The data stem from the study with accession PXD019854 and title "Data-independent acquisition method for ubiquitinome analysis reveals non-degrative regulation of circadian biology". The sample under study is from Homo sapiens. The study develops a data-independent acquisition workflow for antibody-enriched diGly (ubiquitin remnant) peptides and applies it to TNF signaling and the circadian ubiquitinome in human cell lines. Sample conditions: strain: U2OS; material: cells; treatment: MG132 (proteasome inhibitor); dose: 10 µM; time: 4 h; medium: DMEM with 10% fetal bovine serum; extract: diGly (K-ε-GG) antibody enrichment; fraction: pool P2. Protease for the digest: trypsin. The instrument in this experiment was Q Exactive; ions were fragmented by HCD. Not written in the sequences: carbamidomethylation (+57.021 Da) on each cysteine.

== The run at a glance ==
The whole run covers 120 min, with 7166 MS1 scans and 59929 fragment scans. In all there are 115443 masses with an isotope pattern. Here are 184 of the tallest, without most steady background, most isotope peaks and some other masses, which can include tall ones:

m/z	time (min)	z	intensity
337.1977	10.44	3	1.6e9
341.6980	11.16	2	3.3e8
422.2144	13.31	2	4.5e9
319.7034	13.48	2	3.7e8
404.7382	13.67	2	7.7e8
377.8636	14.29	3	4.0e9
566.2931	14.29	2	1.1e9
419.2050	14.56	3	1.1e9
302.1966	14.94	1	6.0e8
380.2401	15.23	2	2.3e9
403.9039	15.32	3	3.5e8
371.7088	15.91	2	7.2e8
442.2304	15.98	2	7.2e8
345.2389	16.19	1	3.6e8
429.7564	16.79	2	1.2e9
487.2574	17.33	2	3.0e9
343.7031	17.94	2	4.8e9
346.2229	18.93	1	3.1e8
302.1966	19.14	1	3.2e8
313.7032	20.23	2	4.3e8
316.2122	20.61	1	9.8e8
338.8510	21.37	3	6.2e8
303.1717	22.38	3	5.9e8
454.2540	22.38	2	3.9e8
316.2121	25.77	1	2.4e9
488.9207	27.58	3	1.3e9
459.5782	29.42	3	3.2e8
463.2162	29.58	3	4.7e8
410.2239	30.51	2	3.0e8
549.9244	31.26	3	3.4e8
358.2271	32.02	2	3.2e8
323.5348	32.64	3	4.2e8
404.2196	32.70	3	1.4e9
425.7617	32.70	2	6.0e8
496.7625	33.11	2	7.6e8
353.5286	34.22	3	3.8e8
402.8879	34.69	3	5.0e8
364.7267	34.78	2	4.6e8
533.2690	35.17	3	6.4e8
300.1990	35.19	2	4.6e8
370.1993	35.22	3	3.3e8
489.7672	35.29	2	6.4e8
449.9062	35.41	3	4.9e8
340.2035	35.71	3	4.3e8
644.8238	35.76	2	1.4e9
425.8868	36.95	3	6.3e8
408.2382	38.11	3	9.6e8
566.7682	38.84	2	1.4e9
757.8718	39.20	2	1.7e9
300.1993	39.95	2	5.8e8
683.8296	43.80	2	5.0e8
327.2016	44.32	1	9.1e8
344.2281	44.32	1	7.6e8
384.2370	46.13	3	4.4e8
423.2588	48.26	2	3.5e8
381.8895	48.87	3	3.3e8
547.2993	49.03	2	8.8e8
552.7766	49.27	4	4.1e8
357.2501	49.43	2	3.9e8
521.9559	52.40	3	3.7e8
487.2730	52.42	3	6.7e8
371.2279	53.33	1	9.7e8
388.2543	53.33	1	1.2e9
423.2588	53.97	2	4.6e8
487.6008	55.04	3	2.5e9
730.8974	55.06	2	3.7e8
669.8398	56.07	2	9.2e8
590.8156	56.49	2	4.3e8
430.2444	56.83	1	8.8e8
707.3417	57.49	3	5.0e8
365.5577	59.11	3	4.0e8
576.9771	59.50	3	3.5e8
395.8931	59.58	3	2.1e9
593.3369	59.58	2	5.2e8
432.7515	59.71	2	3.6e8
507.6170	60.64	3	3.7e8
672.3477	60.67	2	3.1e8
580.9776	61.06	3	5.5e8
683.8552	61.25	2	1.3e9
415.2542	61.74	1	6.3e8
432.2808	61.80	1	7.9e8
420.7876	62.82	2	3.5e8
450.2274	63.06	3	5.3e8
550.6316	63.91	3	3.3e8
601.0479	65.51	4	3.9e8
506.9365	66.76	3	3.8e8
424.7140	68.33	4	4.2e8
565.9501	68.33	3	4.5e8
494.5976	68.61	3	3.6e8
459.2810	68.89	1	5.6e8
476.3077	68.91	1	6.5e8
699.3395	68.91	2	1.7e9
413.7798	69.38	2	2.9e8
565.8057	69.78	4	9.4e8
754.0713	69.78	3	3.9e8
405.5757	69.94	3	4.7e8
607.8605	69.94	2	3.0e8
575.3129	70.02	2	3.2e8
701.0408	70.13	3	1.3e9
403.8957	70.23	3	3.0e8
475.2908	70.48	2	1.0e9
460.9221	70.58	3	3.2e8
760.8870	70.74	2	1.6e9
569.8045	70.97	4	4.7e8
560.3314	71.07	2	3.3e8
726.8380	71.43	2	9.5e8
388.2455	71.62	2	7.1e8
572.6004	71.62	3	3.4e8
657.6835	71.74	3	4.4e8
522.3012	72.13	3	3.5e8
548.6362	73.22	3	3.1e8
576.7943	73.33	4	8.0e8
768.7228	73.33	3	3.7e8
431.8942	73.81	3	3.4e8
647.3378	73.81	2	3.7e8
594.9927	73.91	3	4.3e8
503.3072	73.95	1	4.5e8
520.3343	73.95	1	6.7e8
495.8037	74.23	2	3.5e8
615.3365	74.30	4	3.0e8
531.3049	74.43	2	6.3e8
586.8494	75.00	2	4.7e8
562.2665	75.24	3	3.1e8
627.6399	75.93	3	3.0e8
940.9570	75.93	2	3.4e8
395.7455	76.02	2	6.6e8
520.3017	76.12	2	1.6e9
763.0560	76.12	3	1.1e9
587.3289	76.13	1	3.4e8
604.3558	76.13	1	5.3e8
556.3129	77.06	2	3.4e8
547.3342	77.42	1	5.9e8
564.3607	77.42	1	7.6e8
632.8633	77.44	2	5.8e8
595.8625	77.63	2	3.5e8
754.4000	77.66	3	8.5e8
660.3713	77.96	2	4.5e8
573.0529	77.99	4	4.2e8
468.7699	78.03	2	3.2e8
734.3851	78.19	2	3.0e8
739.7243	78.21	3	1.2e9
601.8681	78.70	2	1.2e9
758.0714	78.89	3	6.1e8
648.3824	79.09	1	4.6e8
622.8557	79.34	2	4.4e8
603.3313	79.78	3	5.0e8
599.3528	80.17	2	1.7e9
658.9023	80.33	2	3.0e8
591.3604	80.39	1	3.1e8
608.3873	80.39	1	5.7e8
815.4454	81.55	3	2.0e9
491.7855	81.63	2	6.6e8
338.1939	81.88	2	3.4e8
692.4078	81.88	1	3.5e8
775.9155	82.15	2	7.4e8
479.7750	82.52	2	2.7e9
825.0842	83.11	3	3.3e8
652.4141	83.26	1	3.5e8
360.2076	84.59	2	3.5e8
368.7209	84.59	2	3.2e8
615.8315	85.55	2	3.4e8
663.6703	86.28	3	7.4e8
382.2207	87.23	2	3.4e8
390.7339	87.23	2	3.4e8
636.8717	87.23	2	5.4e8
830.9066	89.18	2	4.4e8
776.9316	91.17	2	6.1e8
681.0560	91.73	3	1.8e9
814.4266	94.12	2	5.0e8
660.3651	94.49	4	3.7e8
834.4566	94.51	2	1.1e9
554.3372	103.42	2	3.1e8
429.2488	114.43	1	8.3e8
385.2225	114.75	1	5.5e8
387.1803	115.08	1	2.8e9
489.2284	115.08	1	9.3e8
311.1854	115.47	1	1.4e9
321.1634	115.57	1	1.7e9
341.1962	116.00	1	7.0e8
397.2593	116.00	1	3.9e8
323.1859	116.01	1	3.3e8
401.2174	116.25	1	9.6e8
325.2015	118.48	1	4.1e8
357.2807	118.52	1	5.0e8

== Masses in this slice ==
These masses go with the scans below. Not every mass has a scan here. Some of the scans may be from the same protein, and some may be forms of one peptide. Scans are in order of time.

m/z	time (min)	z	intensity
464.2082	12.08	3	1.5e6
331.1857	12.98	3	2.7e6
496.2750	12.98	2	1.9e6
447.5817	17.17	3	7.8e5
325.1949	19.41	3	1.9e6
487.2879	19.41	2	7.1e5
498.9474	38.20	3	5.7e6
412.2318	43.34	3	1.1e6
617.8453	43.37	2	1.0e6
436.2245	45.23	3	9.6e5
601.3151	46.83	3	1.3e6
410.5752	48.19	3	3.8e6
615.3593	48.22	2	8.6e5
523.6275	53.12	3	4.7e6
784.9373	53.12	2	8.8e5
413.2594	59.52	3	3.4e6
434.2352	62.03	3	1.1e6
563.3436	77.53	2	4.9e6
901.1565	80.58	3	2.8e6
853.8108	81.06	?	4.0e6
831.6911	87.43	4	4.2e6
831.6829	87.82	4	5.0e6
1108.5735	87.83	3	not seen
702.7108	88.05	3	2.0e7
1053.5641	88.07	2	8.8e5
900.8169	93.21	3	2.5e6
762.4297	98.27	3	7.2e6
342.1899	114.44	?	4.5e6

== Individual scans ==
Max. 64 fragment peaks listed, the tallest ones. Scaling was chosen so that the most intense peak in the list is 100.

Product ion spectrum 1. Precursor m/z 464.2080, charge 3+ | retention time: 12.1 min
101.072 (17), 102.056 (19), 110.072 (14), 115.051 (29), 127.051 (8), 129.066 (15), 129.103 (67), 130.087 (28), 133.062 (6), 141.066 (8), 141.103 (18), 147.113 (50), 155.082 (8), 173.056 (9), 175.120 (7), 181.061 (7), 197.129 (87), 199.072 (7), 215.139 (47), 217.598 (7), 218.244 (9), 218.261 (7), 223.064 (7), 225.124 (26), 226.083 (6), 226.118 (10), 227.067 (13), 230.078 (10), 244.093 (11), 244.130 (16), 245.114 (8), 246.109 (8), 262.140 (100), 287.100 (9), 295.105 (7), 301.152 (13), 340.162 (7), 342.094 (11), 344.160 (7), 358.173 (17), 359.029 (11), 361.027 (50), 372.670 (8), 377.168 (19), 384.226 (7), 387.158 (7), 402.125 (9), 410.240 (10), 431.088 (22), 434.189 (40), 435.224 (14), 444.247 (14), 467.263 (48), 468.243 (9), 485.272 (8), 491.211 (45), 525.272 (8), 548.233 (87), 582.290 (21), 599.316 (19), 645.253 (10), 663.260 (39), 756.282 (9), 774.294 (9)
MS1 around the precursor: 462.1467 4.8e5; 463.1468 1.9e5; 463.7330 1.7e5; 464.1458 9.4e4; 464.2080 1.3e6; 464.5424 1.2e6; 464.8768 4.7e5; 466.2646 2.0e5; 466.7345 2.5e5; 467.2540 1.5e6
ID: ELK[+114.0429]DQDGGGDDK
Certainty: almost certain
Assigned peaks:
147.11,y1
262.14,y2
377.17,y3
434.19,y4
217.60,y4 2+
491.21,y5
246.11,y5 2+
548.23,y6
663.26,y7
485.27,b3
129.10,y1-H2O
130.09,y1-NH3
244.13,y2-H2O
245.11,y2-NH3
645.25,y7-H2O
774.29,y8-NH3
387.16,y8-H2O 2+
225.12,b2-H2O
467.26,b3-H2O
468.24,b3-NH3
582.29,b4-H2O
102.06,a1
215.14,a2
115.05,int(GG)
173.06,int(DG)
230.08,int(DGG)
244.09,int(DQ)
287.10,int(DGGG)
358.17,int(K[+114.0429]D)
599.32,int(LK[+114.0429]DQ)
101.07,Imm-Q

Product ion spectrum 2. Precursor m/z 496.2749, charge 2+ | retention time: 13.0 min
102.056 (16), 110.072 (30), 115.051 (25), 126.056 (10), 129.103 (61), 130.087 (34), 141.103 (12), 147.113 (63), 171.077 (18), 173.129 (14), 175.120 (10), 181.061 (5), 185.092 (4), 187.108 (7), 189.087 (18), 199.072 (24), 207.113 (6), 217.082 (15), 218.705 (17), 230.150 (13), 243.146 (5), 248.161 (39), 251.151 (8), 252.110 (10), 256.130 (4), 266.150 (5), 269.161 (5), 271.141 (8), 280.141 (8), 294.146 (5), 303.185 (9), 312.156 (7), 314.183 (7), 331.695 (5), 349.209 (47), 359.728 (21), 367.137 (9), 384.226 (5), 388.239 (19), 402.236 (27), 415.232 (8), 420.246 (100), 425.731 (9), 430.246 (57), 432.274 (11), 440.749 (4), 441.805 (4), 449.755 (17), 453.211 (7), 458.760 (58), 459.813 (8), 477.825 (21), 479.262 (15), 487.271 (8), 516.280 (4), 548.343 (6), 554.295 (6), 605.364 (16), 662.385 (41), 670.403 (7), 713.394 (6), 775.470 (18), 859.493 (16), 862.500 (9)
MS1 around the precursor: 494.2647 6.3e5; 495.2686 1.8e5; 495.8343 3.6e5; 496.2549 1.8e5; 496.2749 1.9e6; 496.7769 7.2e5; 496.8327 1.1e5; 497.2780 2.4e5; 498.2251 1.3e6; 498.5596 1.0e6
ID: ESLK[+114.0429]ATTK
Certainty: almost certain
Assigned peaks:
147.11,y1
248.16,y2
349.21,y3
420.25,y4
662.39,y5
331.70,y5 2+
775.47,y6
388.24,y6 2+
862.50,y7
217.08,b2
129.10,y1-H2O
130.09,y1-NH3
230.15,y2-H2O
402.24,y4-H2O
199.07,b2-H2O
312.16,b3-H2O
554.30,b4-H2O
102.06,a1
189.09,a2
487.27,prec-H2O 2+
314.18,int(K[+114.0429]A)
415.23,int(K[+114.0429]AT)
516.28,int(K[+114.0429]ATT)

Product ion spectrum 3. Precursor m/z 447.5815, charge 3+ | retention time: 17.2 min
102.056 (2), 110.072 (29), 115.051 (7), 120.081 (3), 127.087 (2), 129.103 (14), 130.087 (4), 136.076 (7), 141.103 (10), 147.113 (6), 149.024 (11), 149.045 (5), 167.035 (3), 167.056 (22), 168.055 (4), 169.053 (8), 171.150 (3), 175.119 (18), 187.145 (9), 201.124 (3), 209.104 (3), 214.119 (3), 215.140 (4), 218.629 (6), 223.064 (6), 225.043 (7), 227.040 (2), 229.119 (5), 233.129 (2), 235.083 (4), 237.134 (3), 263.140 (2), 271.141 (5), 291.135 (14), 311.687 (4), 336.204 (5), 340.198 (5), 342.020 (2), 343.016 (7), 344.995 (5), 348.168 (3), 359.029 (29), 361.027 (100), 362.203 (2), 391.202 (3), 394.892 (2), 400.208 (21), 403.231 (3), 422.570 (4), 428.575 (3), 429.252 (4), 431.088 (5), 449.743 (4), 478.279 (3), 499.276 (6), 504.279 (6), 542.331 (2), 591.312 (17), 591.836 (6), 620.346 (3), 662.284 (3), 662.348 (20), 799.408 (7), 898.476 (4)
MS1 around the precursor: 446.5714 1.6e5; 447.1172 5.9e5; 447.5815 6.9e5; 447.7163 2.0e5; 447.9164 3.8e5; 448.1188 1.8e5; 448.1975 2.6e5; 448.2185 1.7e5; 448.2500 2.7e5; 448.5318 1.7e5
ID: TK[+114.0429]VVHASTLDR
Certainty: almost certain
Assigned peaks:
175.12,y1
403.23,y3
504.28,y4
591.31,y5
662.35,y6
799.41,y7
400.21,y7 2+
898.48,y8
449.74,y8 2+
499.28,y9 2+
620.35,y10 2+
542.33,b4
340.20,b5 2+
391.20,y7-H2O 2+
336.20,int(VVH)
110.07,Imm-H

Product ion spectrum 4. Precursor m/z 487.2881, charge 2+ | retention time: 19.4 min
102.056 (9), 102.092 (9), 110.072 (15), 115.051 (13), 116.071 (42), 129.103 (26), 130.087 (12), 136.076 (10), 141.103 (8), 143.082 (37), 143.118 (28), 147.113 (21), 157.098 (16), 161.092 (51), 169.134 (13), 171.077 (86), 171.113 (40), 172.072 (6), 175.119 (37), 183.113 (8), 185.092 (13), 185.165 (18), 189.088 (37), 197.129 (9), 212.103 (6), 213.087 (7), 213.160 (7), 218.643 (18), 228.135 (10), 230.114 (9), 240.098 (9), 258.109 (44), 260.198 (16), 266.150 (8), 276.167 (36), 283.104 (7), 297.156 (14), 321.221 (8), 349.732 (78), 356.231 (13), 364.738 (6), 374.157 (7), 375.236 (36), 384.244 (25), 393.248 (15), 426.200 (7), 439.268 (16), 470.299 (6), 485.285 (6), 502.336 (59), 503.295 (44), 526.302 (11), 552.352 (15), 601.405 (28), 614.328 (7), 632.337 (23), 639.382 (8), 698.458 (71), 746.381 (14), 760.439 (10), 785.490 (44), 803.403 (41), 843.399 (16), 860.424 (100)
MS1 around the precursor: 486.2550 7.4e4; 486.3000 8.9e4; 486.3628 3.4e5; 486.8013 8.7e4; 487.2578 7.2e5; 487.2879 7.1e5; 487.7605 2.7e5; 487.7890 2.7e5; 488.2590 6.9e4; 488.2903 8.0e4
ID: STSPVK[+114.0429]LK
Certainty: almost certain
Assigned peaks:
147.11,y1
260.20,y2
502.34,y3
601.41,y4
698.46,y5
349.73,y5 2+
785.49,y6
393.25,y6 2+
189.09,b2
129.10,y1-H2O
130.09,y1-NH3
384.24,y6-H2O 2+
171.08,b2-H2O
258.11,b3-H2O
161.09,a2
439.27,int(PVK[+114.0429])
526.30,int(SPVK[+114.0429])
552.35,int(PVK[+114.0429]L)

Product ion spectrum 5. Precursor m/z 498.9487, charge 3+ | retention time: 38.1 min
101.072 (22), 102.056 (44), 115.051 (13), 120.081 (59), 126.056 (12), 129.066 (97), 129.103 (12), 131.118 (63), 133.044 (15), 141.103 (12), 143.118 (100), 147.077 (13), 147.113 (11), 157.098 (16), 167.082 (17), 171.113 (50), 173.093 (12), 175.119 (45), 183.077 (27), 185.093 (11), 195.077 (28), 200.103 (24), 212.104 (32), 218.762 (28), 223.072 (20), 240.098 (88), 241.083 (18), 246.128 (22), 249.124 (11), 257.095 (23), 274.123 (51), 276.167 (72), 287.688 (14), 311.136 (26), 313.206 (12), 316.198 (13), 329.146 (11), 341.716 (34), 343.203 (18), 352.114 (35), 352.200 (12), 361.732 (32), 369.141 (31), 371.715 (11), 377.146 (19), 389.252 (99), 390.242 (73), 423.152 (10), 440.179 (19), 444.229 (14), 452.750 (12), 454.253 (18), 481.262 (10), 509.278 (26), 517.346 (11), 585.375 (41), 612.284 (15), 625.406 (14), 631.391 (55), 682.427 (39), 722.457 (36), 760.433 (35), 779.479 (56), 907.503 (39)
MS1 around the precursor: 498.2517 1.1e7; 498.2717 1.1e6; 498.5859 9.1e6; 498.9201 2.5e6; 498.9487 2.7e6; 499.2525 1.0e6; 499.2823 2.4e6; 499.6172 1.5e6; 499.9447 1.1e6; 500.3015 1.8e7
ID: unassigned

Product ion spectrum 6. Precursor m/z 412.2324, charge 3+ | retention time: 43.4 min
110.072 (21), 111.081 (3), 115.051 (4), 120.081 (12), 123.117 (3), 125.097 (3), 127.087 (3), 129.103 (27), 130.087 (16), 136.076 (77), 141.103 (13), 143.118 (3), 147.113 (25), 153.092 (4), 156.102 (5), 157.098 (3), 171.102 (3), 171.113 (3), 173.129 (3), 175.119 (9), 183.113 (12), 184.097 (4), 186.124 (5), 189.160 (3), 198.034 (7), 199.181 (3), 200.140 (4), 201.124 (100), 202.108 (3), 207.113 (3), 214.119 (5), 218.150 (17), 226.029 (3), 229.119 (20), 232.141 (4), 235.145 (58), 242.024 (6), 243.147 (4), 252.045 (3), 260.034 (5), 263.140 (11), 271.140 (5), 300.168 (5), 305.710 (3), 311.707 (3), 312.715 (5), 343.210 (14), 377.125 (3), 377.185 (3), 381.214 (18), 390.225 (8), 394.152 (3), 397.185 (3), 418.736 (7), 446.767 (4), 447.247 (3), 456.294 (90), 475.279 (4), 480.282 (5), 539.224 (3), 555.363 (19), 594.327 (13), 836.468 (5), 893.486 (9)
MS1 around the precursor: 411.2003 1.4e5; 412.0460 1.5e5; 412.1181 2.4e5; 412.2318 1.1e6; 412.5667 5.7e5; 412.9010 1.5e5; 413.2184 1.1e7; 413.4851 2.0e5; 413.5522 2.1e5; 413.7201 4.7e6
ID: DLIGK[+114.0429]NVYAK
Certainty: almost certain
Assigned peaks:
147.11,y1
218.15,y2
381.21,y3
480.28,y4
594.33,y5
836.47,y6
418.74,y6 2+
893.49,y7
447.25,y7 2+
229.12,b2
129.10,y1-H2O
130.09,y1-NH3
200.14,y2-H2O
201.12,a2
143.12,int(IG-CO)
171.11,int(IG)
186.12,int(NV-CO)
214.12,int(NV)
235.15,int(VY-CO)
263.14,int(VY)
300.17,int(GK[+114.0429])
377.19,int(NVY)
136.08,Imm-Y

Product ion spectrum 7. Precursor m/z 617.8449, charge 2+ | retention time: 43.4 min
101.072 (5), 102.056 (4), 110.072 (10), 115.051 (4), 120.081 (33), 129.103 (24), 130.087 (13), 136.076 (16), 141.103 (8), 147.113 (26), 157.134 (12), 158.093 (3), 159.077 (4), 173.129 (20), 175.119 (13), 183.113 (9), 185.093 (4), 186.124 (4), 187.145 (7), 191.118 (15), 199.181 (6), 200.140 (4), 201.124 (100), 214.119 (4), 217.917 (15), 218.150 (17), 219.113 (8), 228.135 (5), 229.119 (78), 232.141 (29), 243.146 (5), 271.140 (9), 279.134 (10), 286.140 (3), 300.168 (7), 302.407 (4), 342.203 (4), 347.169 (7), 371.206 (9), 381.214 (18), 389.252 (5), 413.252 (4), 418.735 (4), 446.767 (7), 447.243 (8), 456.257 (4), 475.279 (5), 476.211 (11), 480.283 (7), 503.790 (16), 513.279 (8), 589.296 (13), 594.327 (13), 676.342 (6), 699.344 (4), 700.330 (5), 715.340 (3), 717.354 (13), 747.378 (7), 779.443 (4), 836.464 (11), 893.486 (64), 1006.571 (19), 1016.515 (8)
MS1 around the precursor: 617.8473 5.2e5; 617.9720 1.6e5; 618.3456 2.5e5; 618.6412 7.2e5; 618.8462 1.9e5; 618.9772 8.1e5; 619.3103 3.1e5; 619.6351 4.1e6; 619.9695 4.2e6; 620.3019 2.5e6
Same neutral mass as scan 6, at another charge and at about the same time. The peaks in common include that scan's y2, y3, y4, y5, y6, y6 2+, y7 and y7 2+.
ID: DLIGK[+114.0429]NVYAK
Certainty: almost certain
Assigned peaks:
147.11,y1
218.15,y2
381.21,y3
480.28,y4
594.33,y5
836.46,y6
418.74,y6 2+
893.49,y7
447.24,y7 2+
1006.57,y8
503.79,y8 2+
229.12,b2
342.20,b3
129.10,y1-H2O
130.09,y1-NH3
200.14,y2-H2O
201.12,a2
186.12,int(NV-CO)
214.12,int(NV)
300.17,int(GK[+114.0429])
413.25,int(IGK[+114.0429])
456.26,int(K[+114.0429]NV)
513.28,int(GK[+114.0429]NV)
136.08,Imm-Y

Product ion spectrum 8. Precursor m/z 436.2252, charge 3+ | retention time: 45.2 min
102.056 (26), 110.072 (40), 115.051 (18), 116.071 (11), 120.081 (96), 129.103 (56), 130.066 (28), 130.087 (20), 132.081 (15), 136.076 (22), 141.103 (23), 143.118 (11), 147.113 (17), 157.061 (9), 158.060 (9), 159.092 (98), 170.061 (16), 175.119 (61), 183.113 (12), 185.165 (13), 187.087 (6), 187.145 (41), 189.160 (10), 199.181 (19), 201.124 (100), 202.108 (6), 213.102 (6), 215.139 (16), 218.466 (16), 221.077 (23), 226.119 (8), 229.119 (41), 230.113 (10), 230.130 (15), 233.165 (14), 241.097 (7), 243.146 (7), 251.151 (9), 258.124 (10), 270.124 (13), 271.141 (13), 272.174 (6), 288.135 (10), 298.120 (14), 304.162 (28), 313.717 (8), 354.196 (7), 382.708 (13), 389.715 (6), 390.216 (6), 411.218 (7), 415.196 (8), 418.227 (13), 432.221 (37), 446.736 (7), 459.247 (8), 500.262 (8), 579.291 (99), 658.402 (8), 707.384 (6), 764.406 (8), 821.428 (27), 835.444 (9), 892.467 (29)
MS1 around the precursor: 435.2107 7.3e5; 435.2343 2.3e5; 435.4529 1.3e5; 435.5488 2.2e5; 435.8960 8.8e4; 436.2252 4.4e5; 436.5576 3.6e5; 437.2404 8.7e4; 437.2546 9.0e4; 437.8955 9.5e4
ID: VEWAK[+114.0429]FQER
Certainty: almost certain
Assigned peaks:
175.12,y1
304.16,y2
432.22,y3
579.29,y4
821.43,y5
411.22,y5 2+
892.47,y6
446.74,y6 2+
229.12,b2
415.20,b3
201.12,a2
230.13,int(WA-CO)
258.12,int(WA)
390.22,int(K[+114.0429]F)
500.26,int(WAK[+114.0429])
102.06,Imm-E
120.08,Imm-F
159.09,Imm-W

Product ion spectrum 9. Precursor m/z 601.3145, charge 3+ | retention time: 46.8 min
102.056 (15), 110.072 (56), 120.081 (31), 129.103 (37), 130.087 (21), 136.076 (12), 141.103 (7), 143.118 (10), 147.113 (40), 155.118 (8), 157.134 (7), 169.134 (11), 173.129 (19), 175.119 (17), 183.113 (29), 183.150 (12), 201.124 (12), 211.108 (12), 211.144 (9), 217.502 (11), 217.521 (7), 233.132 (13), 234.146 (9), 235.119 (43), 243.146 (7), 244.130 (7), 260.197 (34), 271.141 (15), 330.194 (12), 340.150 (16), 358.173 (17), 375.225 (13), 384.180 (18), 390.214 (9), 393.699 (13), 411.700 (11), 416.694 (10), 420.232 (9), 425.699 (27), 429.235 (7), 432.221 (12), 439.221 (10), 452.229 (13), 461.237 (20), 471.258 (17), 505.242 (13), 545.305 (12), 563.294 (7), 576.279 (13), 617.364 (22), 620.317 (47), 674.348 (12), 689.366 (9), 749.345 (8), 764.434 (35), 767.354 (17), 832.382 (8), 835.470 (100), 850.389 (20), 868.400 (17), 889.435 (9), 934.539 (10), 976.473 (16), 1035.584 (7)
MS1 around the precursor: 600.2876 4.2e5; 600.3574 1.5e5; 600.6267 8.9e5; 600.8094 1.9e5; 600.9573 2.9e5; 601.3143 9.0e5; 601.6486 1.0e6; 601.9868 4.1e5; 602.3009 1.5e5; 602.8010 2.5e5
ID: HPLTGGGM[+15.9949]TVAFK[+114.0429]DIK
Certainty: almost certain
Assigned peaks:
147.11,y1
260.20,y2
375.23,y3
617.36,y4
764.43,y5
835.47,y6
934.54,y7
1035.58,y8
235.12,b2
563.29,b6
620.32,b7
767.35,b8
384.18,b8 2+
868.40,b9
129.10,y1-H2O
130.09,y1-NH3
330.19,b3-H2O
749.35,b8-H2O
850.39,b9-H2O
425.70,b9-H2O 2+
173.13,int(TV-CO)
183.11,int(TV-H2O)
183.15,int(PL-CO)
201.12,int(TV)
211.14,int(PL)
358.17,int(K[+114.0429]D)
390.21,int(FK[+114.0429])
471.26,int(K[+114.0429]DI)
505.24,int(FK[+114.0429]D)
576.28,int(AFK[+114.0429]D)
110.07,Imm-H
120.08,Imm-F

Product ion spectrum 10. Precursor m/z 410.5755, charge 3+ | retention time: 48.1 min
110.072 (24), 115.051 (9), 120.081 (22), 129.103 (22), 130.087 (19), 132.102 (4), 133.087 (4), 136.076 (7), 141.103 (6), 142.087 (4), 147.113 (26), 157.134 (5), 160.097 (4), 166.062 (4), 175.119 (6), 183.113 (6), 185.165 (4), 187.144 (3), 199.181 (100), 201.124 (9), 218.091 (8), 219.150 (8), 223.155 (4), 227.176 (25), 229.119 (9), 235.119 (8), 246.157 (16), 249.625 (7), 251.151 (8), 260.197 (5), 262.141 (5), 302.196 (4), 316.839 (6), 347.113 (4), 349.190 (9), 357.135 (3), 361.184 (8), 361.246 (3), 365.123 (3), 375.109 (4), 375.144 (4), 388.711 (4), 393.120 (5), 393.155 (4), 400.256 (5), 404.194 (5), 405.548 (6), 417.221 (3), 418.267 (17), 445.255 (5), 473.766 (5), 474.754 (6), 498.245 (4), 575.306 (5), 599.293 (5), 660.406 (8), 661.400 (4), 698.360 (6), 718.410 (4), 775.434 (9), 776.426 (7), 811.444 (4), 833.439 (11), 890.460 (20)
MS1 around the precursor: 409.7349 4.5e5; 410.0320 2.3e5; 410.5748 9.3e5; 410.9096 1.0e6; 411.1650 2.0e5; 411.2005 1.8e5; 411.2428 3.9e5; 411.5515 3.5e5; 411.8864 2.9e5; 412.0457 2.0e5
ID: NLLIDDKGTIK
Certainty: almost certain
Assigned peaks:
147.11,y1
260.20,y2
361.25,y3
418.27,y4
776.43,y7
388.71,y7 2+
445.26,y8 2+
129.10,y1-H2O
130.09,y1-NH3
400.26,y4-H2O
201.12,y4-NH3 2+

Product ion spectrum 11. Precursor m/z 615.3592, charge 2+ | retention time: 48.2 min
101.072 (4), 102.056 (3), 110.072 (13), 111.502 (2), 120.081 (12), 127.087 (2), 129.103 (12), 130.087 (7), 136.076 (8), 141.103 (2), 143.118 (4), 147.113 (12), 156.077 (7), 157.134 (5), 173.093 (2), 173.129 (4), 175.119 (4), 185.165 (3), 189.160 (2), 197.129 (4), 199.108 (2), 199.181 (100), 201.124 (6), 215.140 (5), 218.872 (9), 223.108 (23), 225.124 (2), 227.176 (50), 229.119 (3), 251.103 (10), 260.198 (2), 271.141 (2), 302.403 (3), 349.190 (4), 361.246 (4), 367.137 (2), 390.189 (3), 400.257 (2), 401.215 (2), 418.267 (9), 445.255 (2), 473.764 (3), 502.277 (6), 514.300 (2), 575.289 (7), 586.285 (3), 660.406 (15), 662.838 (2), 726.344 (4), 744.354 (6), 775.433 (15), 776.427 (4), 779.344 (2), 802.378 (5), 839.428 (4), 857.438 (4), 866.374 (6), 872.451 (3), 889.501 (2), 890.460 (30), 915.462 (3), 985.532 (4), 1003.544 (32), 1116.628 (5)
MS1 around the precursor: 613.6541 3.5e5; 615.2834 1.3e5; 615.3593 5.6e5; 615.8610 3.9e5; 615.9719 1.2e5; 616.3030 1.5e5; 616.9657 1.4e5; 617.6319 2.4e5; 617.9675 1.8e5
The same neutral mass as scan 10, in a different charge state and at about the same time. A modification may sit on another residue here, which would move the fragments between the two sites. Shared peaks include scan 10's y1, y2, y3 and y4.
ID: LLIDDK[+114.0429]GTIK
Certainty: almost certain
Assigned peaks:
147.11,y1
260.20,y2
361.25,y3
418.27,y4
660.41,y5
775.43,y6
890.46,y7
1003.54,y8
502.28,y8 2+
1116.63,y9
227.18,b2
129.10,y1-H2O
130.09,y1-NH3
400.26,y4-H2O
872.45,y7-H2O
985.53,y8-H2O
199.18,a2
197.13,int(TI-H2O)
201.12,int(ID-CO)
215.14,int(TI)
229.12,int(ID)
401.22,int(K[+114.0429]GT)
514.30,int(K[+114.0429]GTI)
586.29,int(IDDK[+114.0429])

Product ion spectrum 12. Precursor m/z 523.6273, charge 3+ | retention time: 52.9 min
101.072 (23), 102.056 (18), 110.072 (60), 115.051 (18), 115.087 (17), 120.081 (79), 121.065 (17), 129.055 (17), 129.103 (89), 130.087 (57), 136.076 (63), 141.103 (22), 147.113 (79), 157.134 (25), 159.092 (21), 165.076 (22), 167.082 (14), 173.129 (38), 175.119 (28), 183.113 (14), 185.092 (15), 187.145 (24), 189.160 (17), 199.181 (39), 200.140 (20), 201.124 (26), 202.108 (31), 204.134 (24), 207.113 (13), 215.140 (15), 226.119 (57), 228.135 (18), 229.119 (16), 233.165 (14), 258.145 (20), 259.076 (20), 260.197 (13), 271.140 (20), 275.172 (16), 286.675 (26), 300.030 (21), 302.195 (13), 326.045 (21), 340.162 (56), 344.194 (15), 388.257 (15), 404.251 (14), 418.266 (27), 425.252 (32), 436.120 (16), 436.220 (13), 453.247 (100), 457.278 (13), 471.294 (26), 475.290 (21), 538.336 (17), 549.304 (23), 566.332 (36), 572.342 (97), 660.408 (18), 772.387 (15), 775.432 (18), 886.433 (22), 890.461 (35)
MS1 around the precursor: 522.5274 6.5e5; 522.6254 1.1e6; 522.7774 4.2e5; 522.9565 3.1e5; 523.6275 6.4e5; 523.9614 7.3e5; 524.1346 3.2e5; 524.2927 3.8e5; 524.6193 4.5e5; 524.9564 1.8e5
Against scan 11, the neutral mass is about 339.16 Da heavier. Recurring here: that scan's y1, y2, y4, y5, y6 and y7. Moved by the same mass: scan 11's b2 to 566.33 (b5 here).
ID: PQNLLIDDK[+114.0429]GTIK
Certainty: almost certain
Assigned peaks:
147.11,y1
260.20,y2
418.27,y4
660.41,y5
775.43,y6
890.46,y7
226.12,b2
340.16,b3
453.25,b4
566.33,b5
129.10,y1-H2O
130.09,y1-NH3
201.12,y4-NH3 2+
436.22,b4-NH3
549.30,b5-NH3
425.25,a4
538.34,a5
101.07,Imm-Q

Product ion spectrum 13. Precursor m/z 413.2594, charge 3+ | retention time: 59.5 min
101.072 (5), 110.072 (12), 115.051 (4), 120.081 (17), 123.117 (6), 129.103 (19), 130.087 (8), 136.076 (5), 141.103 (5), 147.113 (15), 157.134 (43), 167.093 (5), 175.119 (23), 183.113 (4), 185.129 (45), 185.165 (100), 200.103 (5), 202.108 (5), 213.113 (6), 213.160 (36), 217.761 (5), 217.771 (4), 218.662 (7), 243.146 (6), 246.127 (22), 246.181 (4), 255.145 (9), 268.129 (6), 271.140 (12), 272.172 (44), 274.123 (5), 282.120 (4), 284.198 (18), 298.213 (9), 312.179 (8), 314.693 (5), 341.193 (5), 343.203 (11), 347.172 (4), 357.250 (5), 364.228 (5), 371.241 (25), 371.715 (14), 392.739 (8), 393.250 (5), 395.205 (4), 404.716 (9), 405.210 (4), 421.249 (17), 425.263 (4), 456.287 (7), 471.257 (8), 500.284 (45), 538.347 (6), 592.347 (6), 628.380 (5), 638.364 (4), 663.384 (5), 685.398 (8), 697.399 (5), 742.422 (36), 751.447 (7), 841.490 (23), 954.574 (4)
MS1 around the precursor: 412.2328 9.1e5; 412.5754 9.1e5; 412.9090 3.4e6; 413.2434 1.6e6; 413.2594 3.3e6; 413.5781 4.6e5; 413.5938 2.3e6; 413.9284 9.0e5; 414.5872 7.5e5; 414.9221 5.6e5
ID: VLALVK[+114.0429]EVPR
Certainty: almost certain
Assigned peaks:
175.12,y1
272.17,y2
371.24,y3
500.28,y4
742.42,y5
371.72,y5 2+
841.49,y6
421.25,y6 2+
954.57,y7
213.16,b2
284.20,b3
255.15,y2-NH3
425.26,b7-H2O 2+
185.17,a2
157.13,int(LA-CO)
185.13,int(LA)
298.21,int(LAL)
471.26,int(VK[+114.0429]E)

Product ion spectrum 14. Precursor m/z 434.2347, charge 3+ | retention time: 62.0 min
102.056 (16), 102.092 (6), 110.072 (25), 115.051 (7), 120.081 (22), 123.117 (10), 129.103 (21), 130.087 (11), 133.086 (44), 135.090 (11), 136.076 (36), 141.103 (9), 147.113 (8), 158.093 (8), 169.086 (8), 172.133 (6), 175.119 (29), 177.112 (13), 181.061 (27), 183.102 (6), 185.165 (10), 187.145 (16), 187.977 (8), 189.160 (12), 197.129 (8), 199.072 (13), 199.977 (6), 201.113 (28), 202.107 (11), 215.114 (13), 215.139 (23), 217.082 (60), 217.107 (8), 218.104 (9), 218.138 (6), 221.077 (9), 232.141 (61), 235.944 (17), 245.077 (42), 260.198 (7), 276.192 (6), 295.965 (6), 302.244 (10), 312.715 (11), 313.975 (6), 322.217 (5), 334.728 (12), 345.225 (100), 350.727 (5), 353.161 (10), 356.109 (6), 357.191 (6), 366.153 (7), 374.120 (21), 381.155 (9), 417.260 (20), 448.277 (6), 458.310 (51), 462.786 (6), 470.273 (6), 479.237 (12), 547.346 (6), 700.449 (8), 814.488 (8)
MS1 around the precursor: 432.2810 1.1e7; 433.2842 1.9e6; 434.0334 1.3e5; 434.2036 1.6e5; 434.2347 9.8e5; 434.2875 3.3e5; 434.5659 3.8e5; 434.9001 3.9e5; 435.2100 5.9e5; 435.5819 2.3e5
ID: NDEELNKLLGR
Certainty: highly likely
Assigned peaks:
175.12,y1
232.14,y2
345.23,y3
458.31,y4
700.45,y6
350.73,y6 2+
158.09,y1-NH3
215.11,y2-NH3
462.79,y8-H2O 2+
356.11,int(DEE-H2O)
374.12,int(DEE)
102.06,Imm-E

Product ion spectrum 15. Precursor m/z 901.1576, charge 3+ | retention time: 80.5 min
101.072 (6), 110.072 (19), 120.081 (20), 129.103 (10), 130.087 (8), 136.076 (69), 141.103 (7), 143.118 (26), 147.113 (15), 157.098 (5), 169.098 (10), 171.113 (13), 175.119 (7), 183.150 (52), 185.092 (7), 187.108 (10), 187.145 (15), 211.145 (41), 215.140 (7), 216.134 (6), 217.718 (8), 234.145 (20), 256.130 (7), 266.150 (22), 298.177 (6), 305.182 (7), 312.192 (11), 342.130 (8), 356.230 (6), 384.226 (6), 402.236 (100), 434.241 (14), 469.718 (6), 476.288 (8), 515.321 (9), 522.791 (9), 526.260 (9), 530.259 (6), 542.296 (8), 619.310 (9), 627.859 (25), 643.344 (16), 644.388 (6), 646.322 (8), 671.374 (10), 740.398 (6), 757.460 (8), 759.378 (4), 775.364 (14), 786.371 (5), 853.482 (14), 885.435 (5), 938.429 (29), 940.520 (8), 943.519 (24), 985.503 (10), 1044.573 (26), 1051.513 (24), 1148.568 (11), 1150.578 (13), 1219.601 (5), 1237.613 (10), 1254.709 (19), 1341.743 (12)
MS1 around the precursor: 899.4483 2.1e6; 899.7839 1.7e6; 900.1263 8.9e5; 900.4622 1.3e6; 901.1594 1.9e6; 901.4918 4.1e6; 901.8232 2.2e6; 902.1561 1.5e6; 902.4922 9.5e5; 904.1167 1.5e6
ID: PLPPAPAPDEYLVSPITGEK[+114.0429]IPASK
Certainty: almost certain
Assigned peaks:
147.11,y1
234.15,y2
305.18,y3
402.24,y4
515.32,y5
757.46,y6
943.52,y8
1044.57,y9
522.79,y9 2+
1254.71,y11
627.86,y11 2+
1341.74,y12
671.37,y12 2+
211.15,b2
476.29,b5
985.50,b10
1148.57,b11
129.10,y1-H2O
130.09,y1-NH3
216.13,y2-H2O
384.23,y4-H2O
183.15,a2
141.10,int(PA-CO)
157.10,int(SP-CO)
169.10,int(PA)
185.09,int(SP)
187.11,int(VS)
187.15,int(IT-CO)
215.14,int(IT)
256.13,int(PAS)
266.15,int(PPA)
298.18,int(SPI)
312.19,int(PIT)
342.13,int(PDE)
356.23,int(K[+114.0429]I)
434.24,int(PPAPA)
530.26,int(TGEK[+114.0429])
542.30,int(GEK[+114.0429]I)
740.40,int(PITGEK[+114.0429])
136.08,Imm-Y

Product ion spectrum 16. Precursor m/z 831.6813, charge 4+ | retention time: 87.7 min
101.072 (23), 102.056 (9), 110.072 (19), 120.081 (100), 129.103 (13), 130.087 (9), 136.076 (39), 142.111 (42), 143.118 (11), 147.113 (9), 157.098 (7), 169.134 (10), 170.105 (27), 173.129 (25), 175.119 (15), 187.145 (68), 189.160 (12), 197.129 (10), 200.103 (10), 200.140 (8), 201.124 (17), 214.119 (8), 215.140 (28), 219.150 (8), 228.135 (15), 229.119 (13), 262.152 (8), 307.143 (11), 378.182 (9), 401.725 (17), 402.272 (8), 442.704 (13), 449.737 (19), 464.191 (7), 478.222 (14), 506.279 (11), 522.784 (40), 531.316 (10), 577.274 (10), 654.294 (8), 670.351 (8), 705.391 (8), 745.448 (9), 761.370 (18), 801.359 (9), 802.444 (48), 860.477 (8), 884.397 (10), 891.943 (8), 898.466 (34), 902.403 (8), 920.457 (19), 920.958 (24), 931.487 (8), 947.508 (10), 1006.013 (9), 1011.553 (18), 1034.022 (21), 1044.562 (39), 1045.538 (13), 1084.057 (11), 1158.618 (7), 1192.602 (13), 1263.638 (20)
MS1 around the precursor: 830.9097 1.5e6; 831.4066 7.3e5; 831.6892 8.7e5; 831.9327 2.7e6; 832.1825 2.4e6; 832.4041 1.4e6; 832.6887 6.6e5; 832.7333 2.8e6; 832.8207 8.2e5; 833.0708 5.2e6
ID: IK[+114.0429]EAGGIDLFVGGIGPDGHIAFNEPGSSLVSR
Certainty: highly likely
Assigned peaks:
175.12,y1
262.15,y2
705.39,y7
802.44,y8
401.73,y8 2+
931.49,y9
1045.54,y10
1192.60,y11
1263.64,y12
891.94,y17 2+
920.46,y18 2+
1034.02,y21 2+
670.35,b6
898.47,b8
449.74,b8 2+
1011.55,b9
506.28,b9 2+
1158.62,b10
170.11,b2-NH3 2+
214.12,int(VGG)
228.14,int(GGI)
102.06,Imm-E
110.07,Imm-H
120.08,Imm-F
920.96,y18 2+ isotope

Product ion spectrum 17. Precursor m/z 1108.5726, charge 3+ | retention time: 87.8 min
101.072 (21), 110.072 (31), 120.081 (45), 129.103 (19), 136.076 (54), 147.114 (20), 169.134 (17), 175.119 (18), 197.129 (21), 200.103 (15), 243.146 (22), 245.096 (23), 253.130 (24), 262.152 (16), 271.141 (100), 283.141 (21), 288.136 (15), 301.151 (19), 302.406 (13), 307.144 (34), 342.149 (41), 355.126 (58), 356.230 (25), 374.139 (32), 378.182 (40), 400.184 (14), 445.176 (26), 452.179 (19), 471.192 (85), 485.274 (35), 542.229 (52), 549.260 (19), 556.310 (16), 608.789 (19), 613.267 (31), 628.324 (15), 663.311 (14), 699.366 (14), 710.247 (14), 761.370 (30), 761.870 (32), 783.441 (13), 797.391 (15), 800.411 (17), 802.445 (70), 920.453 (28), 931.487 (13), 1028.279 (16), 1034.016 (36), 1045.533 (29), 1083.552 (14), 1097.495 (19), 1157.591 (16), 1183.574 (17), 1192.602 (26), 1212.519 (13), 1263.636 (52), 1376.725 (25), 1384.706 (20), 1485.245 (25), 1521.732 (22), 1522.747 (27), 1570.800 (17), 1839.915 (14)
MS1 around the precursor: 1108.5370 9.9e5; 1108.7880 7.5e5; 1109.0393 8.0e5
Same neutral mass as scan 16, at another charge and at about the same time. Shared peaks include scan 16's y2, y8, y9, y10, y11, y12, y18 2+ and y21 2+.
ID: IK[+114.0429]EAGGIDLFVGGIGPDGHIAFNEPGSSLVSR
Certainty: almost certain
Assigned peaks:
175.12,y1
262.15,y2
802.45,y8
931.49,y9
1045.53,y10
1192.60,y11
1263.64,y12
1376.73,y13
1570.80,y15
1839.92,y18
920.45,y18 2+
1034.02,y21 2+
1083.55,y22 2+
1384.71,y28 2+
356.23,b2
485.27,b3
556.31,b4
783.44,b7
110.07,Imm-H
120.08,Imm-F

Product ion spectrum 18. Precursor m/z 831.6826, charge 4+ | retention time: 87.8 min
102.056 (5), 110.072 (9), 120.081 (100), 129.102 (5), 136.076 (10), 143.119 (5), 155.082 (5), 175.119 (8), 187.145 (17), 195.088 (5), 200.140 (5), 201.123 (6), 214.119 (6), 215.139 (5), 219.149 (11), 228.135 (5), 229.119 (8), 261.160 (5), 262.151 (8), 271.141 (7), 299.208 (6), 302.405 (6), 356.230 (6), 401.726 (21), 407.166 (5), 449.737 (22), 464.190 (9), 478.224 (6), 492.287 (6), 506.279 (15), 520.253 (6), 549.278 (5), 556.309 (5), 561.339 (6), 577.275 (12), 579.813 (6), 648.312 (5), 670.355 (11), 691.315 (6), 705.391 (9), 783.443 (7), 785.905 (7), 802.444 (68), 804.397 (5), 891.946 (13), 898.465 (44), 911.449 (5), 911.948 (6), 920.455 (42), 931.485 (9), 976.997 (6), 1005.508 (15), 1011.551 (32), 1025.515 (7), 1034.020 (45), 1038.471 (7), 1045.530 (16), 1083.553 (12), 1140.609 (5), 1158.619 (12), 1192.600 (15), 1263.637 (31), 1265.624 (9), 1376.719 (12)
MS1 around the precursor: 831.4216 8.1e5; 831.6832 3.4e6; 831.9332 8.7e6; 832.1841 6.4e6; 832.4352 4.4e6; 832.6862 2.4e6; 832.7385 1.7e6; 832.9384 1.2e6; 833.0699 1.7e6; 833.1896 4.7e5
The same precursor as scan 16 and at about the same time. Shared peaks include scan 16's y8 2+, y9, y10, y11, y12, y17 2+, y18 2+ and y21 2+.
ID: IK[+114.0429]EAGGIDLFVGGIGPDGHIAFNEPGSSLVSR
Certainty: almost certain
Assigned peaks:
175.12,y1
262.15,y2
561.34,y5
705.39,y7
802.44,y8
401.73,y8 2+
931.49,y9
1045.53,y10
1192.60,y11
1263.64,y12
1376.72,y13
785.91,y15 2+
891.95,y17 2+
920.46,y18 2+
977.00,y19 2+
1005.51,y20 2+
1034.02,y21 2+
1083.55,y22 2+
356.23,b2
556.31,b4
670.36,b6
783.44,b7
898.47,b8
449.74,b8 2+
1011.55,b9
506.28,b9 2+
1158.62,b10
579.81,b10 2+
911.45,y18-H2O 2+
911.95,y18-NH3 2+
1025.52,y21-NH3 2+
1140.61,b10-H2O
155.08,int(GP)
195.09,int(GH)
201.12,int(SL)
214.12,int(VGG)
228.14,int(GGI)
229.12,int(ID)
261.16,int(LF)
407.17,int(PDGH)
520.25,int(PDGHI)
102.06,Imm-E
110.07,Imm-H
120.08,Imm-F

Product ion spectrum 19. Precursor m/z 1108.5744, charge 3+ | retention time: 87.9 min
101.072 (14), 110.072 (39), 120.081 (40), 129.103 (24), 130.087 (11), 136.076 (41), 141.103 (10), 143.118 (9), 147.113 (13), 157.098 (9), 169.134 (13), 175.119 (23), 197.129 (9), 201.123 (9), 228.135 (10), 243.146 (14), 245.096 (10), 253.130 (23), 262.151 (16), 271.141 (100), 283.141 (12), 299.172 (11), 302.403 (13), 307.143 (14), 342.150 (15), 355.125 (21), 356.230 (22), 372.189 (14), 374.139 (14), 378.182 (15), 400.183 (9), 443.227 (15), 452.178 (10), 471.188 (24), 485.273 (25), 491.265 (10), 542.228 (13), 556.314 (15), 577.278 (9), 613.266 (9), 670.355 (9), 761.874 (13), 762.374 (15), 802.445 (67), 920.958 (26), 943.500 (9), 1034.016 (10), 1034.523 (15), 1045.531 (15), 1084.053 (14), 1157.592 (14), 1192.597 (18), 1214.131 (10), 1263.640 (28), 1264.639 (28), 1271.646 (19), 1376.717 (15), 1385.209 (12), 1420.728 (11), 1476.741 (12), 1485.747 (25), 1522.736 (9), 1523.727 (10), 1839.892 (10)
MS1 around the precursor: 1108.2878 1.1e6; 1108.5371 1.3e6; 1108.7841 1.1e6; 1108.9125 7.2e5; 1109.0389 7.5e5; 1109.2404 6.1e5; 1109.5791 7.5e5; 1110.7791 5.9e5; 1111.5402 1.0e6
The same neutral mass as scan 18, at another charge and at about the same time. The peaks in common include scan 18's y1, y2, y8, y10, y11, y12, y13 and y21 2+.
ID: IK[+114.0429]EAGGIDLFVGGIGPDGHIAFNEPGSSLVSR
Certainty: highly likely
Assigned peaks:
175.12,y1
262.15,y2
802.45,y8
1045.53,y10
1192.60,y11
1263.64,y12
1376.72,y13
1839.89,y18
1034.02,y21 2+
356.23,b2
485.27,b3
556.31,b4
670.36,b6
228.14,int(GGI)
299.17,int(AGGI)
443.23,int(K[+114.0429]EA)
110.07,Imm-H
120.08,Imm-F
1034.52,y21 2+ isotope
1264.64,y12 isotope

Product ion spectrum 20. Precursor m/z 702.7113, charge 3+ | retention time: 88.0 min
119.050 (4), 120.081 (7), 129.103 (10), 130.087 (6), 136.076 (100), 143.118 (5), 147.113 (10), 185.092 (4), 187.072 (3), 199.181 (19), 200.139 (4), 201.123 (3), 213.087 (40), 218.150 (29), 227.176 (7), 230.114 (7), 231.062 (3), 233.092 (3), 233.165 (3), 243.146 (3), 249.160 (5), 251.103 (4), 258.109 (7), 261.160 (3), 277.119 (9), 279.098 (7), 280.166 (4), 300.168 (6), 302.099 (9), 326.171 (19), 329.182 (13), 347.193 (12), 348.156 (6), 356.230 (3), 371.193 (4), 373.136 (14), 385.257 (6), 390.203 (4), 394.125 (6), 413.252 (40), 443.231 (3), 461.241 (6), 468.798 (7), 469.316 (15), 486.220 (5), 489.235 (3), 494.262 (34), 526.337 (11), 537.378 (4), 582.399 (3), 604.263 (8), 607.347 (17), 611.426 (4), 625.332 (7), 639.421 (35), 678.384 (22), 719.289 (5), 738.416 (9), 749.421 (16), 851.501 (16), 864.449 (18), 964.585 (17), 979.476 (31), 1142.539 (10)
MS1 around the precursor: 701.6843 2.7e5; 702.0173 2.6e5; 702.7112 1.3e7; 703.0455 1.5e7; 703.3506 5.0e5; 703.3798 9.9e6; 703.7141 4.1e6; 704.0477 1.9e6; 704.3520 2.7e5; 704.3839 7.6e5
ID: LLK[+114.0429]GIPDLYDDAAIFEAK
Certainty: almost certain
Assigned peaks:
147.11,y1
218.15,y2
347.19,y3
494.26,y4
607.35,y5
678.38,y6
749.42,y7
864.45,y8
979.48,y9
1142.54,y10
227.18,b2
469.32,b3
526.34,b4
639.42,b5
851.50,b7
964.59,b8
129.10,y1-H2O
130.09,y1-NH3
200.14,y2-H2O
201.12,y2-NH3
329.18,y3-H2O
199.18,a2
611.43,a5
185.09,int(PD-CO)
187.07,int(DA)
213.09,int(PD)
231.06,int(DD)
233.17,int(IF-CO)
251.10,int(YD-CO)
258.11,int(DAA)
261.16,int(IF)
277.12,int(FE)
279.10,int(YD)
300.17,int(K[+114.0429]G)
302.10,int(DDA)
326.17,int(IPD)
348.16,int(FEA)
356.23,int(LK[+114.0429])
371.19,int(DAAI)
373.14,int(DDAA)
390.20,int(IFE)
394.13,int(YDD)
413.25,int(LK[+114.0429]G)
461.24,int(AIFE)
489.24,int(PDLY)
604.26,int(PDLYD)
719.29,int(PDLYDD)
120.08,Imm-F
136.08,Imm-Y

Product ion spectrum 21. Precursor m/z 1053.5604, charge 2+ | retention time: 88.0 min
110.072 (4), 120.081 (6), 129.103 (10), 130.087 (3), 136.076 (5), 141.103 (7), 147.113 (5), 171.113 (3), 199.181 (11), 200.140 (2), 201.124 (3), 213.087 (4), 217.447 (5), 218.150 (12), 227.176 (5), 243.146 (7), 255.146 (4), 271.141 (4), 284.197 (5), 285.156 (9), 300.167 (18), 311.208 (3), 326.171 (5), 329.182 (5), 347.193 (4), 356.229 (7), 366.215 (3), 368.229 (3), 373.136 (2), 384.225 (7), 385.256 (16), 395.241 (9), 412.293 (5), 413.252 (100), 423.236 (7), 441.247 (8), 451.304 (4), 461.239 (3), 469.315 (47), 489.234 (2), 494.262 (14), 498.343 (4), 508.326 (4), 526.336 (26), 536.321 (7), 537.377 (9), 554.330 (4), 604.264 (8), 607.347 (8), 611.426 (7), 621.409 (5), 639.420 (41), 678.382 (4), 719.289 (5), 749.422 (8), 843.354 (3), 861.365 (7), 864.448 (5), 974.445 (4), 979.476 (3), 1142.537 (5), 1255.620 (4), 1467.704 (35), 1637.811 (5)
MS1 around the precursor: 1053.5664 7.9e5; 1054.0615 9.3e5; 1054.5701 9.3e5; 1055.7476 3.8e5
The same neutral mass as scan 20, at another charge and at about the same time. The peaks in common include scan 20's y3, y4, y5, y6, y7, y8, y9 and y10.
ID: LLK[+114.0429]GIPDLYDDAAIFEAK
Certainty: almost certain
Assigned peaks:
147.11,y1
218.15,y2
347.19,y3
494.26,y4
607.35,y5
678.38,y6
749.42,y7
864.45,y8
979.48,y9
1142.54,y10
1255.62,y11
1467.70,y13
1637.81,y15
227.18,b2
469.32,b3
526.34,b4
639.42,b5
129.10,y1-H2O
130.09,y1-NH3
200.14,y2-H2O
201.12,y2-NH3
329.18,y3-H2O
451.30,b3-H2O
508.33,b4-H2O
621.41,b5-H2O
199.18,a2
498.34,a4
611.43,a5
171.11,int(GI)
213.09,int(PD)
300.17,int(K[+114.0429]G)
326.17,int(IPD)
356.23,int(LK[+114.0429])
373.14,int(DDAA)
413.25,int(LK[+114.0429]G)
461.24,int(AIFE)
489.23,int(PDLY)
604.26,int(PDLYD)
719.29,int(PDLYDD)
120.08,Imm-F
136.08,Imm-Y

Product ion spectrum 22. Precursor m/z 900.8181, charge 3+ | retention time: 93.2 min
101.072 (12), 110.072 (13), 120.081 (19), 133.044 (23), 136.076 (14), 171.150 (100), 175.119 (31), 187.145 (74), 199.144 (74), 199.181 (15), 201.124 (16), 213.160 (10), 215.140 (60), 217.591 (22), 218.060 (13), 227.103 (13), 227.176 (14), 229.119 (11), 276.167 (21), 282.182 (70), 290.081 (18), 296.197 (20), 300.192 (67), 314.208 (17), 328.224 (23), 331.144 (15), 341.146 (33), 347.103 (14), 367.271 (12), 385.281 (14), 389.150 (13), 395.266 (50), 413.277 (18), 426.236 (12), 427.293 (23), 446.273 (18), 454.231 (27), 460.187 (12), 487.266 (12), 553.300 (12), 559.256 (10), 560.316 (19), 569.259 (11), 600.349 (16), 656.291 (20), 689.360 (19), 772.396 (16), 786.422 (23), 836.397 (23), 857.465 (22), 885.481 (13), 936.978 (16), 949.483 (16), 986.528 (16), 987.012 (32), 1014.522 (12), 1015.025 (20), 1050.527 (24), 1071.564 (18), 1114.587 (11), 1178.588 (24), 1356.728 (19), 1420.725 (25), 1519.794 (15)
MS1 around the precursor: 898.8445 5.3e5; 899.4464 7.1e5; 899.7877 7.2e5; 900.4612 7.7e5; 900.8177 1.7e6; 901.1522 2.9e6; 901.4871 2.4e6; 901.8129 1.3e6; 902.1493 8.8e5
ID: VVTLLSDPENIVK[+114.0429]QTLM[+15.9949]ENGITR
Certainty: almost certain
Assigned peaks:
175.12,y1
276.17,y2
446.27,y4
560.32,y5
689.36,y6
836.40,y7
949.48,y8
1050.53,y9
1178.59,y10
1420.73,y11
1519.79,y12
987.01,y16 2+
199.14,b2
300.19,b3
413.28,b4
772.40,y7-CH4SO
885.48,y8-CH4SO
986.53,y9-CH4SO
1114.59,y10-CH4SO
1356.73,y11-CH4SO
282.18,b3-H2O
395.27,b4-H2O
171.15,a2
385.28,a4
187.15,int(TL-CO)
199.18,int(LL-CO)
201.12,int(VT)
213.16,int(IV)
215.14,int(TL)
227.10,int(PE)
227.18,int(LL)
296.20,int(VTL-H2O)
314.21,int(VTL)
328.22,int(TLL)
341.15,int(PEN)
427.29,int(VTLL)
454.23,int(PENI)
553.30,int(PENIV)
101.07,Imm-Q

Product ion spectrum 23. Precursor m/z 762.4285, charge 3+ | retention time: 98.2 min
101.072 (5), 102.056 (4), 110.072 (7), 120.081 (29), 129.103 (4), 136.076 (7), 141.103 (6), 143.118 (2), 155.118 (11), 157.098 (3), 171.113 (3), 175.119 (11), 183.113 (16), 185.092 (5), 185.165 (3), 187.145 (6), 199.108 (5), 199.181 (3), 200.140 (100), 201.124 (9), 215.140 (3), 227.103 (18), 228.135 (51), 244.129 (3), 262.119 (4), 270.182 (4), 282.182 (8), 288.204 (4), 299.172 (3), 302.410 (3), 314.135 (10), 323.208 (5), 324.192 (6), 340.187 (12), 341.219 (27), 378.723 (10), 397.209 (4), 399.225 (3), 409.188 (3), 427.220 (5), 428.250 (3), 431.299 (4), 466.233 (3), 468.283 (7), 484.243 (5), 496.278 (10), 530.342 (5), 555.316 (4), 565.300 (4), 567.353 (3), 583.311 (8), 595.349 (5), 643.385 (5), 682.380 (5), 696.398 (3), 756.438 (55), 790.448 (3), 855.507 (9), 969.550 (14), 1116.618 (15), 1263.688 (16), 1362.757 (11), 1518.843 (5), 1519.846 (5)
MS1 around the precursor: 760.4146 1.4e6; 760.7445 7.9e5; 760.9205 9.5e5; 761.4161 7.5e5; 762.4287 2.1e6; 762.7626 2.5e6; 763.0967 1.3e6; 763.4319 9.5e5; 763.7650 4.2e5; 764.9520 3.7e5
ID: NLISPELGVVFFNVPEK[+114.0429]LR
Certainty: almost certain
Assigned peaks:
175.12,y1
288.20,y2
530.34,y3
756.44,y5
378.72,y5 2+
855.51,y6
969.55,y7
1116.62,y8
1263.69,y9
1362.76,y10
1518.84,y12
228.14,b2
341.22,b3
428.25,b4
323.21,b3-H2O
324.19,b3-NH3
200.14,a2
129.10,int(GV-CO)
143.12,int(LG-CO)
157.10,int(GV)
171.11,int(LG)
183.11,int(IS-H2O)
185.09,int(SP)
199.11,int(PE-CO)
201.12,int(IS)
227.10,int(PE)
262.12,int(FN)
270.18,int(LGV)
314.14,int(SPE)
340.19,int(PEL)
397.21,int(PELG)
399.23,int(ELGV)
409.19,int(FFN)
427.22,int(ISPE)
496.28,int(PELGV)
595.35,int(PELGVV)
102.06,Imm-E
120.08,Imm-F
1519.85,y12 isotope

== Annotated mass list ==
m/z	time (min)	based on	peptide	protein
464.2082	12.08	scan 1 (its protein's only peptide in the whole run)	ELK[+114.0429]DQDGGGDDK	SETD6 (rests on one peptide)
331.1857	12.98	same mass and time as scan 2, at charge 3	ESLK[+114.0429]ATTK	MAP1A
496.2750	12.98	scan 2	ESLK[+114.0429]ATTK	MAP1A
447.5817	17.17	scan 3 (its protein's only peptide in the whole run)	TK[+114.0429]VVHASTLDR	ZCCHC14 (rests on one peptide)
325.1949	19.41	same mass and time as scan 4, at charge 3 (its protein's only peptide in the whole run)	STSPVK[+114.0429]LK	CCNE2 (rests on one peptide)
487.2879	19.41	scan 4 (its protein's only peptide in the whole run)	STSPVK[+114.0429]LK	CCNE2 (rests on one peptide)
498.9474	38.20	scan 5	no label	-
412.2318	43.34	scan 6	DLIGK[+114.0429]NVYAK	DOCK5
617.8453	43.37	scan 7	DLIGK[+114.0429]NVYAK	DOCK5
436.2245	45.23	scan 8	VEWAK[+114.0429]FQER	SF3A1
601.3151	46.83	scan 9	HPLTGGGM[+15.9949]TVAFK[+114.0429]DIK	SQLE
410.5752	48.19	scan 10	NLLIDDKGTIK	CDK1
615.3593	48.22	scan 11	LLIDDK[+114.0429]GTIK	CDK1
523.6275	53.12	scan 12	PQNLLIDDK[+114.0429]GTIK	CDK1
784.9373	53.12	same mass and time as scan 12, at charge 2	PQNLLIDDK[+114.0429]GTIK	CDK1
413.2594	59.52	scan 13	VLALVK[+114.0429]EVPR	PIK3R4
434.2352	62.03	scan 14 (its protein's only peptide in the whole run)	NDEELNKLLGR	H2AC4 (or a close relative) (rests on one peptide)
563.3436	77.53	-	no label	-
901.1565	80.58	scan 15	PLPPAPAPDEYLVSPITGEK[+114.0429]IPASK	SF3A1
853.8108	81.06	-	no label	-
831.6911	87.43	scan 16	IK[+114.0429]EAGGIDLFVGGIGPDGHIAFNEPGSSLVSR	GNPDA2
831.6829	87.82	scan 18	IK[+114.0429]EAGGIDLFVGGIGPDGHIAFNEPGSSLVSR	GNPDA2
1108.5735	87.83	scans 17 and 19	IK[+114.0429]EAGGIDLFVGGIGPDGHIAFNEPGSSLVSR	GNPDA2
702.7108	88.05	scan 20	LLK[+114.0429]GIPDLYDDAAIFEAK	SQLE
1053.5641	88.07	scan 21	LLK[+114.0429]GIPDLYDDAAIFEAK	SQLE
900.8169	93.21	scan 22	VVTLLSDPENIVK[+114.0429]QTLM[+15.9949]ENGITR	PIK3R4
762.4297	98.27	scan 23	NLISPELGVVFFNVPEK[+114.0429]LR	MAP1A
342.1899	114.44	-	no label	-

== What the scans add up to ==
- Scans 2 and 23: 2 peptides of Microtubule-associated protein 1A (MAP1A, P78559). These scans cover residues 126-144 and 321-328 of its 2803 residues.
- Scans 8 and 15: 2 peptides of Splicing factor 3A subunit 1 (SF3A1, Q15459). These scans cover residues 247-255 and 400-424 of its 793 residues.
- Scans 9, 20 and 21: 2 peptides of Squalene monooxygenase (SQLE, Q14534). These scans cover residues 414-429 and 434-451 of its 574 residues.
- Scans 10, 11 and 12: 3 peptides of Cyclin-dependent kinase 1 (CDK1, P06493). These scans cover residues 131-143 of its 297 residues.
- Scans 13 and 22: 2 peptides of Phosphoinositide 3-kinase regulatory subunit 4 (PIK3R4, Q99570). These scans cover residues 444-453 and 541-563 of its 1358 residues.